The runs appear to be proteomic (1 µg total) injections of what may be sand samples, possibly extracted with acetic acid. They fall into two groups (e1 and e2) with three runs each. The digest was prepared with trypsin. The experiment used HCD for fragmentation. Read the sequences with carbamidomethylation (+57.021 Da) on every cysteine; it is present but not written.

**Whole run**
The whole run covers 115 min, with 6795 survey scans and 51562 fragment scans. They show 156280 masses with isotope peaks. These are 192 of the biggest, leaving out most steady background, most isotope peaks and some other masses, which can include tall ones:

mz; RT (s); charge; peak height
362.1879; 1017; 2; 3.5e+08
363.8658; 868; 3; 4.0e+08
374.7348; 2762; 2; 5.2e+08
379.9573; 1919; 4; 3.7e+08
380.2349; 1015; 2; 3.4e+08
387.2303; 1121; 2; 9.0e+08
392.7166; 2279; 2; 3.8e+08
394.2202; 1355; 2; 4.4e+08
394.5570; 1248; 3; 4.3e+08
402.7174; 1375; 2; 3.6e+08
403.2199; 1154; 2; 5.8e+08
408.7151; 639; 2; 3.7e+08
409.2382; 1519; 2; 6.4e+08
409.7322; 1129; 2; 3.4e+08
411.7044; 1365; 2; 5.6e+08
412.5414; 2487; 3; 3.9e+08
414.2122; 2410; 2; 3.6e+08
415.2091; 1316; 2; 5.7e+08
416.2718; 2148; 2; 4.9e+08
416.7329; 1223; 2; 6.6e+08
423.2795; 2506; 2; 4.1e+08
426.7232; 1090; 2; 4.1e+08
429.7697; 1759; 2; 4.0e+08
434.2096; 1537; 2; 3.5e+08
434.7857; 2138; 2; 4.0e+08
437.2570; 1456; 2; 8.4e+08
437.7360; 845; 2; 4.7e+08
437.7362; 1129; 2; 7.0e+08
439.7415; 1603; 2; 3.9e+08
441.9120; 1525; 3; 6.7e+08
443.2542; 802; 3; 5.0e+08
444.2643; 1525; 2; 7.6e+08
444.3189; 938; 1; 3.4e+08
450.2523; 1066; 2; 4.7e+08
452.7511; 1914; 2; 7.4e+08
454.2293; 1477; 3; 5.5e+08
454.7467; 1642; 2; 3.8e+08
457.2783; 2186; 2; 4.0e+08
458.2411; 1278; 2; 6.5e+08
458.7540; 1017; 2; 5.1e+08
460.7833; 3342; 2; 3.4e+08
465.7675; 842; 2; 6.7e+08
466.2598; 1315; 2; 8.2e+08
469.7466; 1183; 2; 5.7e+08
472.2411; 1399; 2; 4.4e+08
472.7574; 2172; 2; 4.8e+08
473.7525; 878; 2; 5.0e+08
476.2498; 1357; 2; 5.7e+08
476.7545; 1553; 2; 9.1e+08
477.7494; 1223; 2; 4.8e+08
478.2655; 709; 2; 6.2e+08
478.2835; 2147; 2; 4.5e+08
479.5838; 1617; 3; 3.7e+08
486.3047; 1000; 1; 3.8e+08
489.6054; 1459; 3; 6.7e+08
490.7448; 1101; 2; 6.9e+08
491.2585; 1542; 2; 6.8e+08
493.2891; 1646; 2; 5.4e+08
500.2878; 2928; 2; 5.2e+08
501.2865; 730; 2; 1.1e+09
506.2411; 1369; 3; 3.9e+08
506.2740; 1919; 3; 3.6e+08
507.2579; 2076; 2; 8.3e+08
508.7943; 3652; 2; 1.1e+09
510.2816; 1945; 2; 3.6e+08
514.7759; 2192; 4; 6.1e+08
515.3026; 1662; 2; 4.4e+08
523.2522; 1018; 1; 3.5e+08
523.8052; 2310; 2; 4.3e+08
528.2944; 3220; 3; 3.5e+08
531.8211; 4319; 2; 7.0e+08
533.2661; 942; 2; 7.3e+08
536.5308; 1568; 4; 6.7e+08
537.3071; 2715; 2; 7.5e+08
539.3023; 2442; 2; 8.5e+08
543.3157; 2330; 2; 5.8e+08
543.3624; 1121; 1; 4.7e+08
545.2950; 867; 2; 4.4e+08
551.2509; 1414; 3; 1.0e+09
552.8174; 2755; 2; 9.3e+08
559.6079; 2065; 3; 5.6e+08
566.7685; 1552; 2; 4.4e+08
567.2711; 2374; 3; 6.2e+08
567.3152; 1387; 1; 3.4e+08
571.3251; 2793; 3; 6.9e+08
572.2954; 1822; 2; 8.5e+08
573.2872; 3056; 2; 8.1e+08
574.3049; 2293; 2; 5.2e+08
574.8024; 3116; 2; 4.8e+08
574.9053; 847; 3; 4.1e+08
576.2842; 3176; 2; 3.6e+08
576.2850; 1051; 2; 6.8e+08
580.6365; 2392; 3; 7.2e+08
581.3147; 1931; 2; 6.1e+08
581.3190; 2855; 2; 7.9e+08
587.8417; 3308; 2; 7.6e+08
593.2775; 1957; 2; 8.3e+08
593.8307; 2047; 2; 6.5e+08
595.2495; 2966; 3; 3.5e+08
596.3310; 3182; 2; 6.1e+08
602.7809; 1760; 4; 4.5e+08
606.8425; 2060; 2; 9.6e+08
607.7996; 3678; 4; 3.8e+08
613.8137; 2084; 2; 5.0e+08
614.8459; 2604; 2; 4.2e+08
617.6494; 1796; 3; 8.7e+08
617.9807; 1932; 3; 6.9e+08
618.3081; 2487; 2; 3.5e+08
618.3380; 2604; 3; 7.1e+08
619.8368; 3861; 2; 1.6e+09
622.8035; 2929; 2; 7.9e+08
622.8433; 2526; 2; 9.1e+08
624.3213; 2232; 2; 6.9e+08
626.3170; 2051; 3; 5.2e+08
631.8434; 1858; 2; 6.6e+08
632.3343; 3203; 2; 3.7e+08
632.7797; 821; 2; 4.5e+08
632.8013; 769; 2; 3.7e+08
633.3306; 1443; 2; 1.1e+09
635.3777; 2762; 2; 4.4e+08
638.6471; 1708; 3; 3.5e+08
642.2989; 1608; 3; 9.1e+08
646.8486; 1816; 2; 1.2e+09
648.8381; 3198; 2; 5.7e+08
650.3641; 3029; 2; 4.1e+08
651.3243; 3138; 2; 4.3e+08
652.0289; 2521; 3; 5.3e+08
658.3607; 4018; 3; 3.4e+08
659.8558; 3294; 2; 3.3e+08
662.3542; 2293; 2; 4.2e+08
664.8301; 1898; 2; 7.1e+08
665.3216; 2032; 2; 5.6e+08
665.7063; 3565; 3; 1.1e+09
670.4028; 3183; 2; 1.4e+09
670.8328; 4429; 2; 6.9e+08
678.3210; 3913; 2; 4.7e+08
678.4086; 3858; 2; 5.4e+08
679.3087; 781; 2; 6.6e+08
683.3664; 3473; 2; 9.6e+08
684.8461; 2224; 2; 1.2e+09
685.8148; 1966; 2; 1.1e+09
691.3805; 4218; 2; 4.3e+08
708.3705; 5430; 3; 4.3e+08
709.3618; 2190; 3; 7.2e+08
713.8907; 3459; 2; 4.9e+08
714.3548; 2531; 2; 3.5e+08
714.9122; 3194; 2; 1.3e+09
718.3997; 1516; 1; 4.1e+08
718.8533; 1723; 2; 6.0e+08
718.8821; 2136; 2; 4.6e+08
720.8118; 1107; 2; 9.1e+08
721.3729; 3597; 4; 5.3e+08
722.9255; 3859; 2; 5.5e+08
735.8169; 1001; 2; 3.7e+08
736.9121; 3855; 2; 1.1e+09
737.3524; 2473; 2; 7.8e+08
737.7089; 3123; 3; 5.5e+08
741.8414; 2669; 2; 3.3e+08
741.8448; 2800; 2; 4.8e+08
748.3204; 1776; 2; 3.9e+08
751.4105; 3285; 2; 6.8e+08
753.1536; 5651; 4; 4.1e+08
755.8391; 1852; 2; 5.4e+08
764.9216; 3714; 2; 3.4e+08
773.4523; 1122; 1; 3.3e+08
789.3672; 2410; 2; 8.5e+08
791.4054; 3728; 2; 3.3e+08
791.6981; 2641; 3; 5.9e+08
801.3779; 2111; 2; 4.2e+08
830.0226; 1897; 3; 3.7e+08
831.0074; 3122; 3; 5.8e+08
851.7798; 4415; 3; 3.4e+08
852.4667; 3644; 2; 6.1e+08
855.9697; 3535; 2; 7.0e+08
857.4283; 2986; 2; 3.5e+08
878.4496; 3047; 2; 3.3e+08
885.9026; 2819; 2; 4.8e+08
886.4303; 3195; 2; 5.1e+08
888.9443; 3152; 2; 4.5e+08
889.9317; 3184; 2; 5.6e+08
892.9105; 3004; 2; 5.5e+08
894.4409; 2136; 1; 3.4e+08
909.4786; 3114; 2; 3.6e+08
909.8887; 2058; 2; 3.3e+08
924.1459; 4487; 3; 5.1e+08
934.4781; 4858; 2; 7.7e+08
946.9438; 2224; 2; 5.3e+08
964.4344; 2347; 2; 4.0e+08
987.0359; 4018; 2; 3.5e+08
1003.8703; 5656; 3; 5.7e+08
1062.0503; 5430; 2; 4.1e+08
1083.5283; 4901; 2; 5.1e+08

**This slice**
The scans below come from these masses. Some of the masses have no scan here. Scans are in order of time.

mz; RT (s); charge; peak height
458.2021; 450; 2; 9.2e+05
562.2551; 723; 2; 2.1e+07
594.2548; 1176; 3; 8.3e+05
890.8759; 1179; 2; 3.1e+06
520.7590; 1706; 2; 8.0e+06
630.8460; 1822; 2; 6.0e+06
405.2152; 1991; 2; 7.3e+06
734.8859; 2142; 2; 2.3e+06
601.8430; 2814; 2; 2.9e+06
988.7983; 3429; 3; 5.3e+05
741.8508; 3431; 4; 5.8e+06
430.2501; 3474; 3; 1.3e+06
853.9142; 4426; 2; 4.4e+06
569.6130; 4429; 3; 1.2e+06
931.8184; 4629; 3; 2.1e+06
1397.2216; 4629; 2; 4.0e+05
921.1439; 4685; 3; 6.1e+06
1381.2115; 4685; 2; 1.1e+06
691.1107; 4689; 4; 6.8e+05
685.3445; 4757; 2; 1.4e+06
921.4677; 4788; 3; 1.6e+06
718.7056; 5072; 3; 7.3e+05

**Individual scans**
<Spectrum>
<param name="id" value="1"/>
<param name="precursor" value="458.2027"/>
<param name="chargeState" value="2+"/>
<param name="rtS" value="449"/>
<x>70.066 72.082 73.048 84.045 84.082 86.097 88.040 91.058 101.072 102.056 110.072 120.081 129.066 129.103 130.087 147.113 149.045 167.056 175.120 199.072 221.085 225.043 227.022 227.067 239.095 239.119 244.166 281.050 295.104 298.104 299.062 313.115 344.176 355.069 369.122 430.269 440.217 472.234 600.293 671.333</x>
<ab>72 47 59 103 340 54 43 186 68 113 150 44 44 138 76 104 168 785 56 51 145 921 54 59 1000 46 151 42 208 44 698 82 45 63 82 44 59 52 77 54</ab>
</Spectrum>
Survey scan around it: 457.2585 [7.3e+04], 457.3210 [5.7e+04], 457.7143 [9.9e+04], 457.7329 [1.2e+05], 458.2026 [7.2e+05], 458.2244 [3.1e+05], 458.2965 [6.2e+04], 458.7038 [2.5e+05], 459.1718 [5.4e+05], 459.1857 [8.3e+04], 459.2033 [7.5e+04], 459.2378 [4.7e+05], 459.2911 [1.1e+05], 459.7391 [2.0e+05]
Matched peaks: [(147.113, "y1"), (472.234, "y4"), (600.293, "y6"), (671.333, "y7"), (129.103, "y1-18"), (130.087, "y1-17"), (227.067, "b2-18"), (298.104, "b3-18"), (102.056, "a1"), (84.045, "Imm-E-18"), (84.082, "Imm-K-17"), (88.040, "Imm-D"), (110.072, "Imm-H")]
Interpretation: EDAGAGHMK, high, 90%

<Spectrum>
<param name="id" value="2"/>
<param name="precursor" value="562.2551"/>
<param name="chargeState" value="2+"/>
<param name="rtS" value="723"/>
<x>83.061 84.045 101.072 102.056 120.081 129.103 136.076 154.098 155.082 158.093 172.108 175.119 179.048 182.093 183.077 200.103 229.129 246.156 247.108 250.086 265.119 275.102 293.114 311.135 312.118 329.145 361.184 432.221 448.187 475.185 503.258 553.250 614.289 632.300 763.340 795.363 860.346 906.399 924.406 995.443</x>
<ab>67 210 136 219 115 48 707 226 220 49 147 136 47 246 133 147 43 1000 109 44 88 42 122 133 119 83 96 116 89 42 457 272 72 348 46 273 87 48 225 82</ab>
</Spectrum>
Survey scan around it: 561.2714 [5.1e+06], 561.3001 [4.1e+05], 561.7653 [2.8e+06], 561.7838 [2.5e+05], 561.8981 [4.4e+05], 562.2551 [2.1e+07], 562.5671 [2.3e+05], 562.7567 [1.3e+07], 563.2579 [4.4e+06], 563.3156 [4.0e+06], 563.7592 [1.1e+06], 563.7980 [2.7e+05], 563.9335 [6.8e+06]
Matched peaks: [(175.119, "y1"), (246.156, "y2"), (361.184, "y3"), (432.221, "y4"), (503.258, "y5"), (632.300, "y6"), (795.363, "y7"), (924.406, "y8"), (995.443, "y9"), (200.103, "b2"), (329.145, "b3"), (158.093, "y1-17"), (229.129, "y2-17"), (614.289, "y6-18"), (906.399, "y8-18"), (182.093, "b2-18"), (183.077, "b2-17"), (311.135, "b3-18"), (312.118, "b3-17"), (475.185, "b4-17"), (860.346, "b8-18"), (101.072, "a1"), (172.108, "a2"), (553.250, "precursor-18(2+)"), (265.119, "internal-EY-28"), (275.102, "internal-EY-18"), (293.114, "internal-EY"), (84.045, "Imm-E-18"), (102.056, "Imm-E"), (136.076, "Imm-Y")]
Interpretation: QAEYEAADAR, very high, 99%

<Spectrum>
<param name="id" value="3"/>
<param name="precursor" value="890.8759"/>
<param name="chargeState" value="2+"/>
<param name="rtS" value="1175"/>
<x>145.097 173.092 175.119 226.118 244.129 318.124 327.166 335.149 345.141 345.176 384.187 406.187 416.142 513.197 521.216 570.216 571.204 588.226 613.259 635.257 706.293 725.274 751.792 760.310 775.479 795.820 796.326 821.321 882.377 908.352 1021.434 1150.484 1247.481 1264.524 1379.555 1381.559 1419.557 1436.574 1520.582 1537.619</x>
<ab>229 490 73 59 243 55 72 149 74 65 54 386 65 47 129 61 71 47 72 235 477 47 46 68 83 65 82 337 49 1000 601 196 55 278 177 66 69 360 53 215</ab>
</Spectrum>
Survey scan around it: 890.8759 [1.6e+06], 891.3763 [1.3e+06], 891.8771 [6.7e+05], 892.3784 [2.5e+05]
Matched peaks: [(175.119, "y1"), (335.149, "y2"), (406.187, "y3"), (521.216, "y4"), (635.257, "y5"), (706.293, "y6"), (821.321, "y7"), (908.352, "y8"), (1021.434, "y9"), (1150.484, "y10"), (1264.524, "y11"), (1379.555, "y12"), (1436.574, "y13"), (1537.619, "y14"), (173.092, "b2"), (244.129, "b3"), (345.176, "b4"), (760.310, "b8"), (318.124, "y2-17"), (1419.557, "y13-17"), (1520.582, "y14-17"), (795.820, "y15-18(2+)"), (796.326, "y15-17(2+)"), (226.118, "b3-18"), (327.166, "b4-18"), (384.187, "b5-18"), (613.259, "b7-18"), (145.097, "a2"), (345.141, "internal-ATGD"), (416.142, "internal-GDNE")]
Interpretation: TAATGDNELSDANDACR, very high, 99%

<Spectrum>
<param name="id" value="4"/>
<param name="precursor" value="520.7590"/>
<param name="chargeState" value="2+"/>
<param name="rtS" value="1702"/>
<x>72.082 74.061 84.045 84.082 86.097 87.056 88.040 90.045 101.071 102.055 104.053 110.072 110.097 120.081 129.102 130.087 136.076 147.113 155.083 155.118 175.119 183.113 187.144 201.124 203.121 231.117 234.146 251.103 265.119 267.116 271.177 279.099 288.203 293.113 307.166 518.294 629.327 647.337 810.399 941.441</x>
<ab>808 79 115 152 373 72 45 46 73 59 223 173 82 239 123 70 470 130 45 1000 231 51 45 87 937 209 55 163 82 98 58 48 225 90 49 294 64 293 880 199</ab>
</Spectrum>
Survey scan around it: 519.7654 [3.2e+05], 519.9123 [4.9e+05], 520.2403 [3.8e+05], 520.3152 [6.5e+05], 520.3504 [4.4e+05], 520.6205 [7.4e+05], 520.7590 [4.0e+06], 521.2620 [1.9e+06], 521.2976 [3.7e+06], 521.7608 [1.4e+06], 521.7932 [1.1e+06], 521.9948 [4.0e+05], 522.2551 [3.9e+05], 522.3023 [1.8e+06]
Matched peaks: [(175.119, "y1"), (288.203, "y2"), (518.294, "y4"), (647.337, "y5"), (810.399, "y6"), (941.441, "y7"), (231.117, "b2"), (271.177, "y2-17"), (629.327, "y5-18"), (203.121, "a2"), (265.119, "internal-YE-28"), (293.113, "internal-YE"), (72.082, "Imm-V"), (74.061, "Imm-T"), (84.045, "Imm-E-18"), (86.097, "Imm-L/I"), (102.055, "Imm-E"), (104.053, "Imm-M"), (136.076, "Imm-Y")]
Interpretation: VMYETELR, very high, 99%

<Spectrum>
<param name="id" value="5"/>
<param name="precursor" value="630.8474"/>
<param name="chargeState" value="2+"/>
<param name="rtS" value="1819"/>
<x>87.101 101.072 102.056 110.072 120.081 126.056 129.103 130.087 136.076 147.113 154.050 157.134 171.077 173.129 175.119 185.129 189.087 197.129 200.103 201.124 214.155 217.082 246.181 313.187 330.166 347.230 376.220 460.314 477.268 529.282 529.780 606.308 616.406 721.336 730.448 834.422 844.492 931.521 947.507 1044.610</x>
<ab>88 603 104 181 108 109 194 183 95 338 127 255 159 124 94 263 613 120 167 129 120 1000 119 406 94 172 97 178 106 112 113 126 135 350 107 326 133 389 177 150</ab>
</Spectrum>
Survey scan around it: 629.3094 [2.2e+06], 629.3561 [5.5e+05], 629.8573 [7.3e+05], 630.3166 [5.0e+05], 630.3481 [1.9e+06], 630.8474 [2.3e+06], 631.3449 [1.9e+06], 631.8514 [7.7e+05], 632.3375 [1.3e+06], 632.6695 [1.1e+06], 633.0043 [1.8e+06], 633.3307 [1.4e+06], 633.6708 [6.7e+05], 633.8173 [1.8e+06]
Matched peaks: [(147.113, "y1"), (246.181, "y2"), (347.230, "y3"), (460.314, "y4"), (616.406, "y6"), (730.448, "y7"), (844.492, "y8"), (931.521, "y9"), (1044.610, "y10"), (217.082, "b2"), (330.166, "b3"), (129.103, "y1-18"), (130.087, "y1-17"), (189.087, "a2"), (173.129, "internal-LS-28"), (201.124, "internal-LS"), (102.056, "Imm-E")]
Interpretation: SELSNNGVLTVK, very high, 99%

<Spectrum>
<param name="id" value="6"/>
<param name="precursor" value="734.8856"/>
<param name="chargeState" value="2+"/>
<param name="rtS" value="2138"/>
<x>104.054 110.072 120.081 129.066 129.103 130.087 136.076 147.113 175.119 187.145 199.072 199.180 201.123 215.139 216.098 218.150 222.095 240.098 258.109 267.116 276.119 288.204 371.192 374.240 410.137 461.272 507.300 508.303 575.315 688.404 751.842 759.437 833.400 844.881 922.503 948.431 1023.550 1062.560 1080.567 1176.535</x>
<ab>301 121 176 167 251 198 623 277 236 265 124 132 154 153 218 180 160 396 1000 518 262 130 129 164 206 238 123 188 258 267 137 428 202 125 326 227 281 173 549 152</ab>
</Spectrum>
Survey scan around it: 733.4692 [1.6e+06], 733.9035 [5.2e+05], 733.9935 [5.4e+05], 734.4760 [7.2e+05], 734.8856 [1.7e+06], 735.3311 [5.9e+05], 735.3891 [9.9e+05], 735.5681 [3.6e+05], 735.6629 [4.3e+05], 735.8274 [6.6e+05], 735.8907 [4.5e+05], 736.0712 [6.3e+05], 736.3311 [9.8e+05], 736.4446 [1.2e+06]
Matched peaks: [(147.113, "y1"), (218.150, "y2"), (374.240, "y4"), (461.272, "y5"), (575.315, "y6"), (688.404, "y7"), (759.437, "y8"), (922.503, "y9"), (1023.550, "y10"), (1080.567, "y11"), (276.119, "b3"), (129.103, "y1-18"), (130.087, "y1-17"), (201.123, "y2-17"), (1062.560, "y11-18"), (258.109, "b3-18"), (371.192, "b4-18"), (187.145, "internal-TL-28"), (215.139, "internal-TL"), (136.076, "Imm-Y")]
Interpretation: SSTLGTYALNSGVAK, very high, 99%

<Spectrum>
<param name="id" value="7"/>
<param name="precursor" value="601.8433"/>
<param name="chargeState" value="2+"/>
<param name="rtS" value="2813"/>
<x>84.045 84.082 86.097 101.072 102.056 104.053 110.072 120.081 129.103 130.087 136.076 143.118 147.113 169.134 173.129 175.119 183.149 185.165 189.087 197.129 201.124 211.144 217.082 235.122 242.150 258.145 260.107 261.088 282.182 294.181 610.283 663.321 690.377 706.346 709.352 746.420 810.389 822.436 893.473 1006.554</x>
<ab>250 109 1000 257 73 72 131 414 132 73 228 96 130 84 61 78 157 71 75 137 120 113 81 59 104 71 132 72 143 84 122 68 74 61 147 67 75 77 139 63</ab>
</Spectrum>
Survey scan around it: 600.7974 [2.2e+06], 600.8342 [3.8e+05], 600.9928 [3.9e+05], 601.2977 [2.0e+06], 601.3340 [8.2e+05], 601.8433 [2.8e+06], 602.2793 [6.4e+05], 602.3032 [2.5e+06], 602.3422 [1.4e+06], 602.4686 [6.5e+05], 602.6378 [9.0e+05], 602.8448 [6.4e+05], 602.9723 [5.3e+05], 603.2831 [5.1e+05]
Matched peaks: [(147.113, "y1"), (294.181, "y2"), (610.283, "y6"), (709.352, "y7"), (822.436, "y8"), (893.473, "y9"), (1006.554, "y10"), (197.129, "b2"), (129.103, "y1-18"), (130.087, "y1-17"), (169.134, "a2"), (183.149, "internal-PL-28"), (211.144, "internal-PL"), (282.182, "internal-PLA"), (84.082, "Imm-K-17"), (86.097, "Imm-L/I"), (120.081, "Imm-F")]
Interpretation: VPLAIVGGSDFK, very high, 99%

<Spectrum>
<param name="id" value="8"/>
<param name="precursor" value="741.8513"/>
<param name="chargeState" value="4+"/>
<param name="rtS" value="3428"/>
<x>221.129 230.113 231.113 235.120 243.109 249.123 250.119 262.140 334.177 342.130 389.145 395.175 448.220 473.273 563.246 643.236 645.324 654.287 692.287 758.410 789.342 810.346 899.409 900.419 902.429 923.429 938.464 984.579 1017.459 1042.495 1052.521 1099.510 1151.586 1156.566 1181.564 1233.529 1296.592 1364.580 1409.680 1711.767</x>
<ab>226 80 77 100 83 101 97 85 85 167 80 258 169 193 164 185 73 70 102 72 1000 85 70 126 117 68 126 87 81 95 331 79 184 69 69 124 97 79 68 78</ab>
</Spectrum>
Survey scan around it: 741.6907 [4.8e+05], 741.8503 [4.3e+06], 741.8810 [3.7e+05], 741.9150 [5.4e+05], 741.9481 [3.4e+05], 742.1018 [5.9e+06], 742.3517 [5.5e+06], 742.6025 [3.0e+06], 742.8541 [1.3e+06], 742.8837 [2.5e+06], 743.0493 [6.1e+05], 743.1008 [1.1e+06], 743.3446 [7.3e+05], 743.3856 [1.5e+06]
Matched peaks: [(262.140, "y2"), (448.220, "y3"), (563.246, "y4"), (692.287, "y5"), (789.342, "y6"), (395.175, "y6(2+)"), (902.429, "y7"), (1017.459, "y8"), (1233.529, "y10"), (1364.580, "y11"), (1711.767, "y14"), (1099.510, "y19(2+)"), (249.123, "b2"), (654.287, "b5"), (231.113, "b2-18"), (221.129, "a2"), (230.113, "internal-TQ"), (235.120, "internal-PH"), (243.109, "internal-QN"), (342.130, "internal-PED"), (643.236, "internal-PEDWD")]
Interpretation: FTQNYLDGSVKPHLMSEDIPEDWDK, very high, 99%

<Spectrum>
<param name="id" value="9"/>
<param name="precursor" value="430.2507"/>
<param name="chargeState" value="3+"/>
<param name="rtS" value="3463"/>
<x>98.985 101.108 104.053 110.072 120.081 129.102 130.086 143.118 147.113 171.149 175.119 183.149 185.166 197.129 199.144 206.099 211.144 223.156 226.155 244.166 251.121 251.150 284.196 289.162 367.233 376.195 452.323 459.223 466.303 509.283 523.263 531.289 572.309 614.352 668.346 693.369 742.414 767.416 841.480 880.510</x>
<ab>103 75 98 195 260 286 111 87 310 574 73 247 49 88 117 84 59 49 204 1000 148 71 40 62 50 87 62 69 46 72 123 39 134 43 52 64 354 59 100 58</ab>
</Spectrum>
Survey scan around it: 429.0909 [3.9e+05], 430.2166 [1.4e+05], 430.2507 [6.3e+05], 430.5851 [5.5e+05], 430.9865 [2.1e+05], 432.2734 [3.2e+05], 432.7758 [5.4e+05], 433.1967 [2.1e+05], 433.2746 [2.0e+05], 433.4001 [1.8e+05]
Matched peaks: [(175.119, "y1"), (289.162, "y2"), (376.195, "y3"), (523.263, "y4"), (693.369, "y6"), (367.233, "b4-18"), (185.166, "a2"), (120.081, "Imm-F")]
Interpretation: IVTAPLGLFSNR picked at isotope +1, moderate, 80%

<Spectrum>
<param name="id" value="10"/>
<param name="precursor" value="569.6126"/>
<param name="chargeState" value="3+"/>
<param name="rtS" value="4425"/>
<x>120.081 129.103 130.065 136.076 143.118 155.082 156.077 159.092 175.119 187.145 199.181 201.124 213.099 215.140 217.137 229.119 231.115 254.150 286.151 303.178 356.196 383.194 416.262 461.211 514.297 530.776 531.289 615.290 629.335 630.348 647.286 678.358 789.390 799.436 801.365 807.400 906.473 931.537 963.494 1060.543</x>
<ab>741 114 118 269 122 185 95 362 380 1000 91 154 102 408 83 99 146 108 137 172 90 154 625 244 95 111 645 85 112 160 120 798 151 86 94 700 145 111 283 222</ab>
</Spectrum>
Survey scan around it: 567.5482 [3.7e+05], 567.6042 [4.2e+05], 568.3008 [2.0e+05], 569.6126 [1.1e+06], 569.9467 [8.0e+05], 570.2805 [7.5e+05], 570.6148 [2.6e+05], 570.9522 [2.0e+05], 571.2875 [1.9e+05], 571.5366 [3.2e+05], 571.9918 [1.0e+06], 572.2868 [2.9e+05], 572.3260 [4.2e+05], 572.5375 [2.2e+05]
Matched peaks: [(175.119, "y1"), (303.178, "y2"), (416.262, "y3"), (531.289, "y4"), (678.358, "y5"), (807.400, "y6"), (906.473, "y7"), (963.494, "y8"), (1060.543, "y9"), (530.776, "y9(2+)"), (215.140, "b2"), (461.211, "b4"), (647.286, "b5"), (801.365, "b7"), (286.151, "y2-17"), (789.390, "y6-18"), (187.145, "a2"), (155.082, "internal-PG"), (201.124, "internal-VE-28"), (229.119, "internal-VE"), (254.150, "internal-PGV"), (383.194, "internal-PGVE"), (120.081, "Imm-F"), (159.092, "Imm-W")]
Interpretation: TLMDWPGVEFDLQR, very high, 99%

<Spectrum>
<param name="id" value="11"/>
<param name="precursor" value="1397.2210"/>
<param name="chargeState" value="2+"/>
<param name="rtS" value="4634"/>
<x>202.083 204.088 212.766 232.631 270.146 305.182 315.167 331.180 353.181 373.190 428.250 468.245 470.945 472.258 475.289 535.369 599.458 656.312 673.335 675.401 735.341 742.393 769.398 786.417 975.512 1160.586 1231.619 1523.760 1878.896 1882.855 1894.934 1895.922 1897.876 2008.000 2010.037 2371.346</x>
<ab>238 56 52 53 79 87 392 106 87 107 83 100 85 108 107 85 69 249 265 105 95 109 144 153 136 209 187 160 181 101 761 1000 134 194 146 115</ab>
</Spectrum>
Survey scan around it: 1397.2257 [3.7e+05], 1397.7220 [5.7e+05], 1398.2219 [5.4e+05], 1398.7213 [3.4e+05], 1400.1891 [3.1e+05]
Matched peaks: [(305.182, "y3"), (475.289, "y5"), (675.401, "y7"), (975.512, "y10"), (1160.586, "y12"), (1231.619, "y13"), (1894.934, "y18"), (2008.000, "y19"), (202.083, "b2"), (315.167, "b3"), (428.250, "b4"), (673.335, "b7"), (786.417, "b8"), (468.245, "b5-17"), (656.312, "b7-17"), (769.398, "b8-17"), (373.190, "internal-PFQ"), (735.341, "internal-PFQYQA"), (1895.922, "y18 13C")]
Interpretation: SNLIGMGIIPFQYQAGQNADSLGLTGK, high, 90%

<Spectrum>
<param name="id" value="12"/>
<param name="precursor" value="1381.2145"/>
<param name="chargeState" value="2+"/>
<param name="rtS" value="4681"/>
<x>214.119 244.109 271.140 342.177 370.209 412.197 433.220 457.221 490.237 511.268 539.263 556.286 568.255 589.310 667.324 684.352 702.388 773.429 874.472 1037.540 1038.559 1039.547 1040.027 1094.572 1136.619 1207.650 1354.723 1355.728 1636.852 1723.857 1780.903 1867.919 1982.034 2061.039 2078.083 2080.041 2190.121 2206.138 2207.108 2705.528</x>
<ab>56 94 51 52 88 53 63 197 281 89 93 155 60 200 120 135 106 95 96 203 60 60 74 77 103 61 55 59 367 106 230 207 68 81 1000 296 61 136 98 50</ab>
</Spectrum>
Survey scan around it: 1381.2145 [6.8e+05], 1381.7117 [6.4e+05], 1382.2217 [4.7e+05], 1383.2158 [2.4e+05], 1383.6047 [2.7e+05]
Matched peaks: [(433.220, "y4"), (490.237, "y5"), (589.310, "y6"), (702.388, "y7"), (773.429, "y8"), (874.472, "y9"), (1037.540, "y10"), (1136.619, "y11"), (1207.650, "y12"), (1354.723, "y13"), (1636.852, "y16"), (1723.857, "y17"), (1780.903, "y18"), (1867.919, "y19"), (2078.083, "y21"), (1039.547, "y21(2+)"), (2206.138, "y22"), (244.109, "b2"), (457.221, "b4"), (556.286, "b5"), (684.352, "b6"), (2061.039, "y21-17"), (1094.572, "y22-18(2+)"), (539.263, "b5-17"), (667.324, "b6-17"), (214.119, "internal-VN"), (271.140, "internal-GVN"), (342.177, "internal-NVQ"), (370.209, "internal-GVNV"), (1355.728, "y13 13C")]
Interpretation: WGVNVQPLSGSPANFAVYTAIVGSNGR, very high, 99%

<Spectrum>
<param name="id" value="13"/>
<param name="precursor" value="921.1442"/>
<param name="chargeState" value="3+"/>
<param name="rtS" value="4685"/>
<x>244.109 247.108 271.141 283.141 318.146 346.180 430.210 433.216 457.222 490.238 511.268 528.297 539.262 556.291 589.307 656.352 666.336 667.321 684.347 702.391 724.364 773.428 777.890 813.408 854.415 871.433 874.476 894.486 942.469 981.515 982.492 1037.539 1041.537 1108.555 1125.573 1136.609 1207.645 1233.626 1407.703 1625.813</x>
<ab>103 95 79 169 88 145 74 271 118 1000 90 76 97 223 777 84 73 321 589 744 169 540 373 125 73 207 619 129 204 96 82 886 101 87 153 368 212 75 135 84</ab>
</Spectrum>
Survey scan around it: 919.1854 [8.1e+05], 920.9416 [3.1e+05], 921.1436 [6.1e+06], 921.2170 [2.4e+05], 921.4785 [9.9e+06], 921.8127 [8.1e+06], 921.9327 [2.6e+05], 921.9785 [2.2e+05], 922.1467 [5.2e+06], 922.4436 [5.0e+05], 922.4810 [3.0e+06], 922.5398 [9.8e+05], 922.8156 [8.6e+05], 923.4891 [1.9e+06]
The same neutral mass as scan 12, at another charge and at about the same time. Recurring here: that scan's y5, y6, y7, y8, y9, y10, y11 and y12.
Matched peaks: [(346.180, "y3"), (433.216, "y4"), (490.238, "y5"), (589.307, "y6"), (702.391, "y7"), (773.428, "y8"), (874.476, "y9"), (1037.539, "y10"), (1136.609, "y11"), (1207.645, "y12"), (244.109, "b2"), (457.222, "b4"), (556.291, "b5"), (684.347, "b6"), (894.486, "b8"), (981.515, "b9"), (1125.573, "b11"), (1407.703, "b14"), (1625.813, "b16"), (982.492, "y20-17(2+)"), (539.262, "b5-17"), (666.336, "b6-18"), (667.321, "b6-17"), (1108.555, "b11-17"), (528.297, "a5"), (656.352, "a6"), (271.141, "internal-GVN"), (283.141, "internal-PAN"), (430.210, "internal-PANF")]
Interpretation: WGVNVQPLSGSPANFAVYTAIVGSNGR, very high, 99%

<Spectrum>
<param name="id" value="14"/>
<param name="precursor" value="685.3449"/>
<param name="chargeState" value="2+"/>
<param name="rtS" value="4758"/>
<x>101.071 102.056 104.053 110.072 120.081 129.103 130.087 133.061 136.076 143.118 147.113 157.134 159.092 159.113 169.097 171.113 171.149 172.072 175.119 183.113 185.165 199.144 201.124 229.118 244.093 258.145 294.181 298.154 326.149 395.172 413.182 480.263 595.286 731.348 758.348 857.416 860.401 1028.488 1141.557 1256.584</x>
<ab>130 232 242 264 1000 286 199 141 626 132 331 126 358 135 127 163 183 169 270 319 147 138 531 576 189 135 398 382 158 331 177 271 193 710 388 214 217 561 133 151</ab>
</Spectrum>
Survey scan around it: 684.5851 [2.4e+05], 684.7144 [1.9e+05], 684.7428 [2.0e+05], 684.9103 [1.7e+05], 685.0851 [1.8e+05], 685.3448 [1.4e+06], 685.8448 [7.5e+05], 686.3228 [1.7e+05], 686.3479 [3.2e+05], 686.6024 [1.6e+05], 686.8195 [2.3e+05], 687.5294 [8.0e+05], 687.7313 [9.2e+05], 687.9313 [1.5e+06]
Matched peaks: [(147.113, "y1"), (294.181, "y2"), (480.263, "y3"), (595.286, "y4"), (758.348, "y5"), (857.416, "y6"), (1028.488, "y8"), (1141.557, "y9"), (1256.584, "y10"), (229.118, "b2"), (129.103, "y1-18"), (130.087, "y1-17"), (201.124, "a2"), (143.118, "internal-IG-28"), (171.113, "internal-IG"), (172.072, "internal-GN"), (120.081, "Imm-F"), (136.076, "Imm-Y"), (159.092, "Imm-W")]
Interpretation: LDIGNVYDWFK, very high, 99%

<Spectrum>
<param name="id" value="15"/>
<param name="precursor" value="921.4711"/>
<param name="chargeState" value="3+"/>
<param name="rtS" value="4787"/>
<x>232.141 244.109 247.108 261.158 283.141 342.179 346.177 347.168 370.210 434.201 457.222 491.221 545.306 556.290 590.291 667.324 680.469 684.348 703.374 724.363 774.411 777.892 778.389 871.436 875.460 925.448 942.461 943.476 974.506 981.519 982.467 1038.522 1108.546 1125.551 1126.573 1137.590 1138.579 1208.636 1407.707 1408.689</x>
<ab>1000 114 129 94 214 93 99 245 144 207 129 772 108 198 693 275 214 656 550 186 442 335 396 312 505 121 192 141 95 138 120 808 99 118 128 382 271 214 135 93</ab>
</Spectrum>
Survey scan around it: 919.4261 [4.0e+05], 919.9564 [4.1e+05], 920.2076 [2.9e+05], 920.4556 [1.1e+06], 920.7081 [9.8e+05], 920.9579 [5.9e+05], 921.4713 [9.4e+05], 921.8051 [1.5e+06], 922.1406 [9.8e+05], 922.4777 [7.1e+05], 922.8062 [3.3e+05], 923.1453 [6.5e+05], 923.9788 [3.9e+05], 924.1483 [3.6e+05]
Against scan 12, this peptide measures about 0.98 Da heavier. The peaks in common include scan 12's b2, b4, b5 and b6. Shifted by that mass: scan 12's y4 to 434.201, y5 to 491.221, y6 to 590.291, y7 to 703.374, y8 to 774.411.
Matched peaks: [(232.141, "y2"), (347.168, "y3"), (434.201, "y4"), (491.221, "y5"), (590.291, "y6"), (703.374, "y7"), (774.411, "y8"), (875.460, "y9"), (1137.590, "y11"), (1208.636, "y12"), (244.109, "b2"), (457.222, "b4"), (556.290, "b5"), (684.348, "b6"), (981.519, "b9"), (1407.707, "b14"), (667.324, "b6-17"), (1108.546, "b11-17"), (283.141, "internal-PAN"), (342.179, "internal-NVQ"), (370.210, "internal-GVNV")]
Interpretation: WGVNVQPLSGSPANFAVYTAIVGSN[Deamidated]GR, very high, 99%

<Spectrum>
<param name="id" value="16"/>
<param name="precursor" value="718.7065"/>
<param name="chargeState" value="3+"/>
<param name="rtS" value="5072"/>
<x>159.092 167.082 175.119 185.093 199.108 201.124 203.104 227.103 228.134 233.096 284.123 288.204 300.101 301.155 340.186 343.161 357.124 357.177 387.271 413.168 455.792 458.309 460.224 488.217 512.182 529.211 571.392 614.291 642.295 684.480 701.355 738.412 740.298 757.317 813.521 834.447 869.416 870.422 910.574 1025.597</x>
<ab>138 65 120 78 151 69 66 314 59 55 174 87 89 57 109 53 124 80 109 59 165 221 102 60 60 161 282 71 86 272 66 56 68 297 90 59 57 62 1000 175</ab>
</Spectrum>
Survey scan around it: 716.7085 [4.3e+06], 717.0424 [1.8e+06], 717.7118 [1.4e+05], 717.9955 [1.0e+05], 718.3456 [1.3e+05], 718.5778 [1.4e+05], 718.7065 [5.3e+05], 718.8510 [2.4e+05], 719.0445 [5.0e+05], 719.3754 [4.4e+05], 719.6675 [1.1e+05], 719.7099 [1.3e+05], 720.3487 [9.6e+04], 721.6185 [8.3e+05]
Matched peaks: [(175.119, "y1"), (288.204, "y2"), (387.271, "y3"), (458.309, "y4"), (571.392, "y5"), (684.480, "y6"), (813.521, "y7"), (910.574, "y8"), (455.792, "y8(2+)"), (1025.597, "y9"), (488.217, "b5"), (300.101, "b3-18"), (357.124, "b4-18"), (233.096, "a2"), (460.224, "a5"), (199.108, "internal-PE-28"), (227.103, "internal-PE"), (228.134, "internal-NL"), (284.123, "internal-PEG"), (340.186, "internal-LPE"), (343.161, "internal-NLD"), (529.211, "internal-PEGMN"), (642.295, "internal-PEGMNL")]
Interpretation: EMGGLPEGMNLDPELLAVLR, very high, 99%

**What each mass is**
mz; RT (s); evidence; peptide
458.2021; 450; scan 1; EDAGAGHMK
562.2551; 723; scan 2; QAEYEAADAR
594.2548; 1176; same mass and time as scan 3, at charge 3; TAATGDNELSDANDACR
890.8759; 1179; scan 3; TAATGDNELSDANDACR
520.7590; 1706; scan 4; VMYETELR
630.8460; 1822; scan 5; SELSNNGVLTVK
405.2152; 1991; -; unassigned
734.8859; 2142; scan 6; SSTLGTYALNSGVAK
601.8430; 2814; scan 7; VPLAIVGGSDFK
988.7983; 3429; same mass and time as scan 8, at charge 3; FTQNYLDGSVKPHLMSEDIPEDWDK
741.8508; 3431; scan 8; FTQNYLDGSVKPHLMSEDIPEDWDK
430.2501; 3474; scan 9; IVTAPLGLFSNR picked at isotope +1 (uncertain)
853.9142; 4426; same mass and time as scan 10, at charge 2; TLMDWPGVEFDLQR
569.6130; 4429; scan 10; TLMDWPGVEFDLQR
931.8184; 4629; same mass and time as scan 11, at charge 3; SNLIGMGIIPFQYQAGQNADSLGLTGK
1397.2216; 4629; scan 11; SNLIGMGIIPFQYQAGQNADSLGLTGK
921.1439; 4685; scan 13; WGVNVQPLSGSPANFAVYTAIVGSNGR
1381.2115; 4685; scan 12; WGVNVQPLSGSPANFAVYTAIVGSNGR
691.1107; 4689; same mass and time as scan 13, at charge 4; WGVNVQPLSGSPANFAVYTAIVGSNGR
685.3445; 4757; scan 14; LDIGNVYDWFK
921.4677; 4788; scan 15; WGVNVQPLSGSPANFAVYTAIVGSN[Deamidated]GR
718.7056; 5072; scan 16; EMGGLPEGMNLDPELLAVLR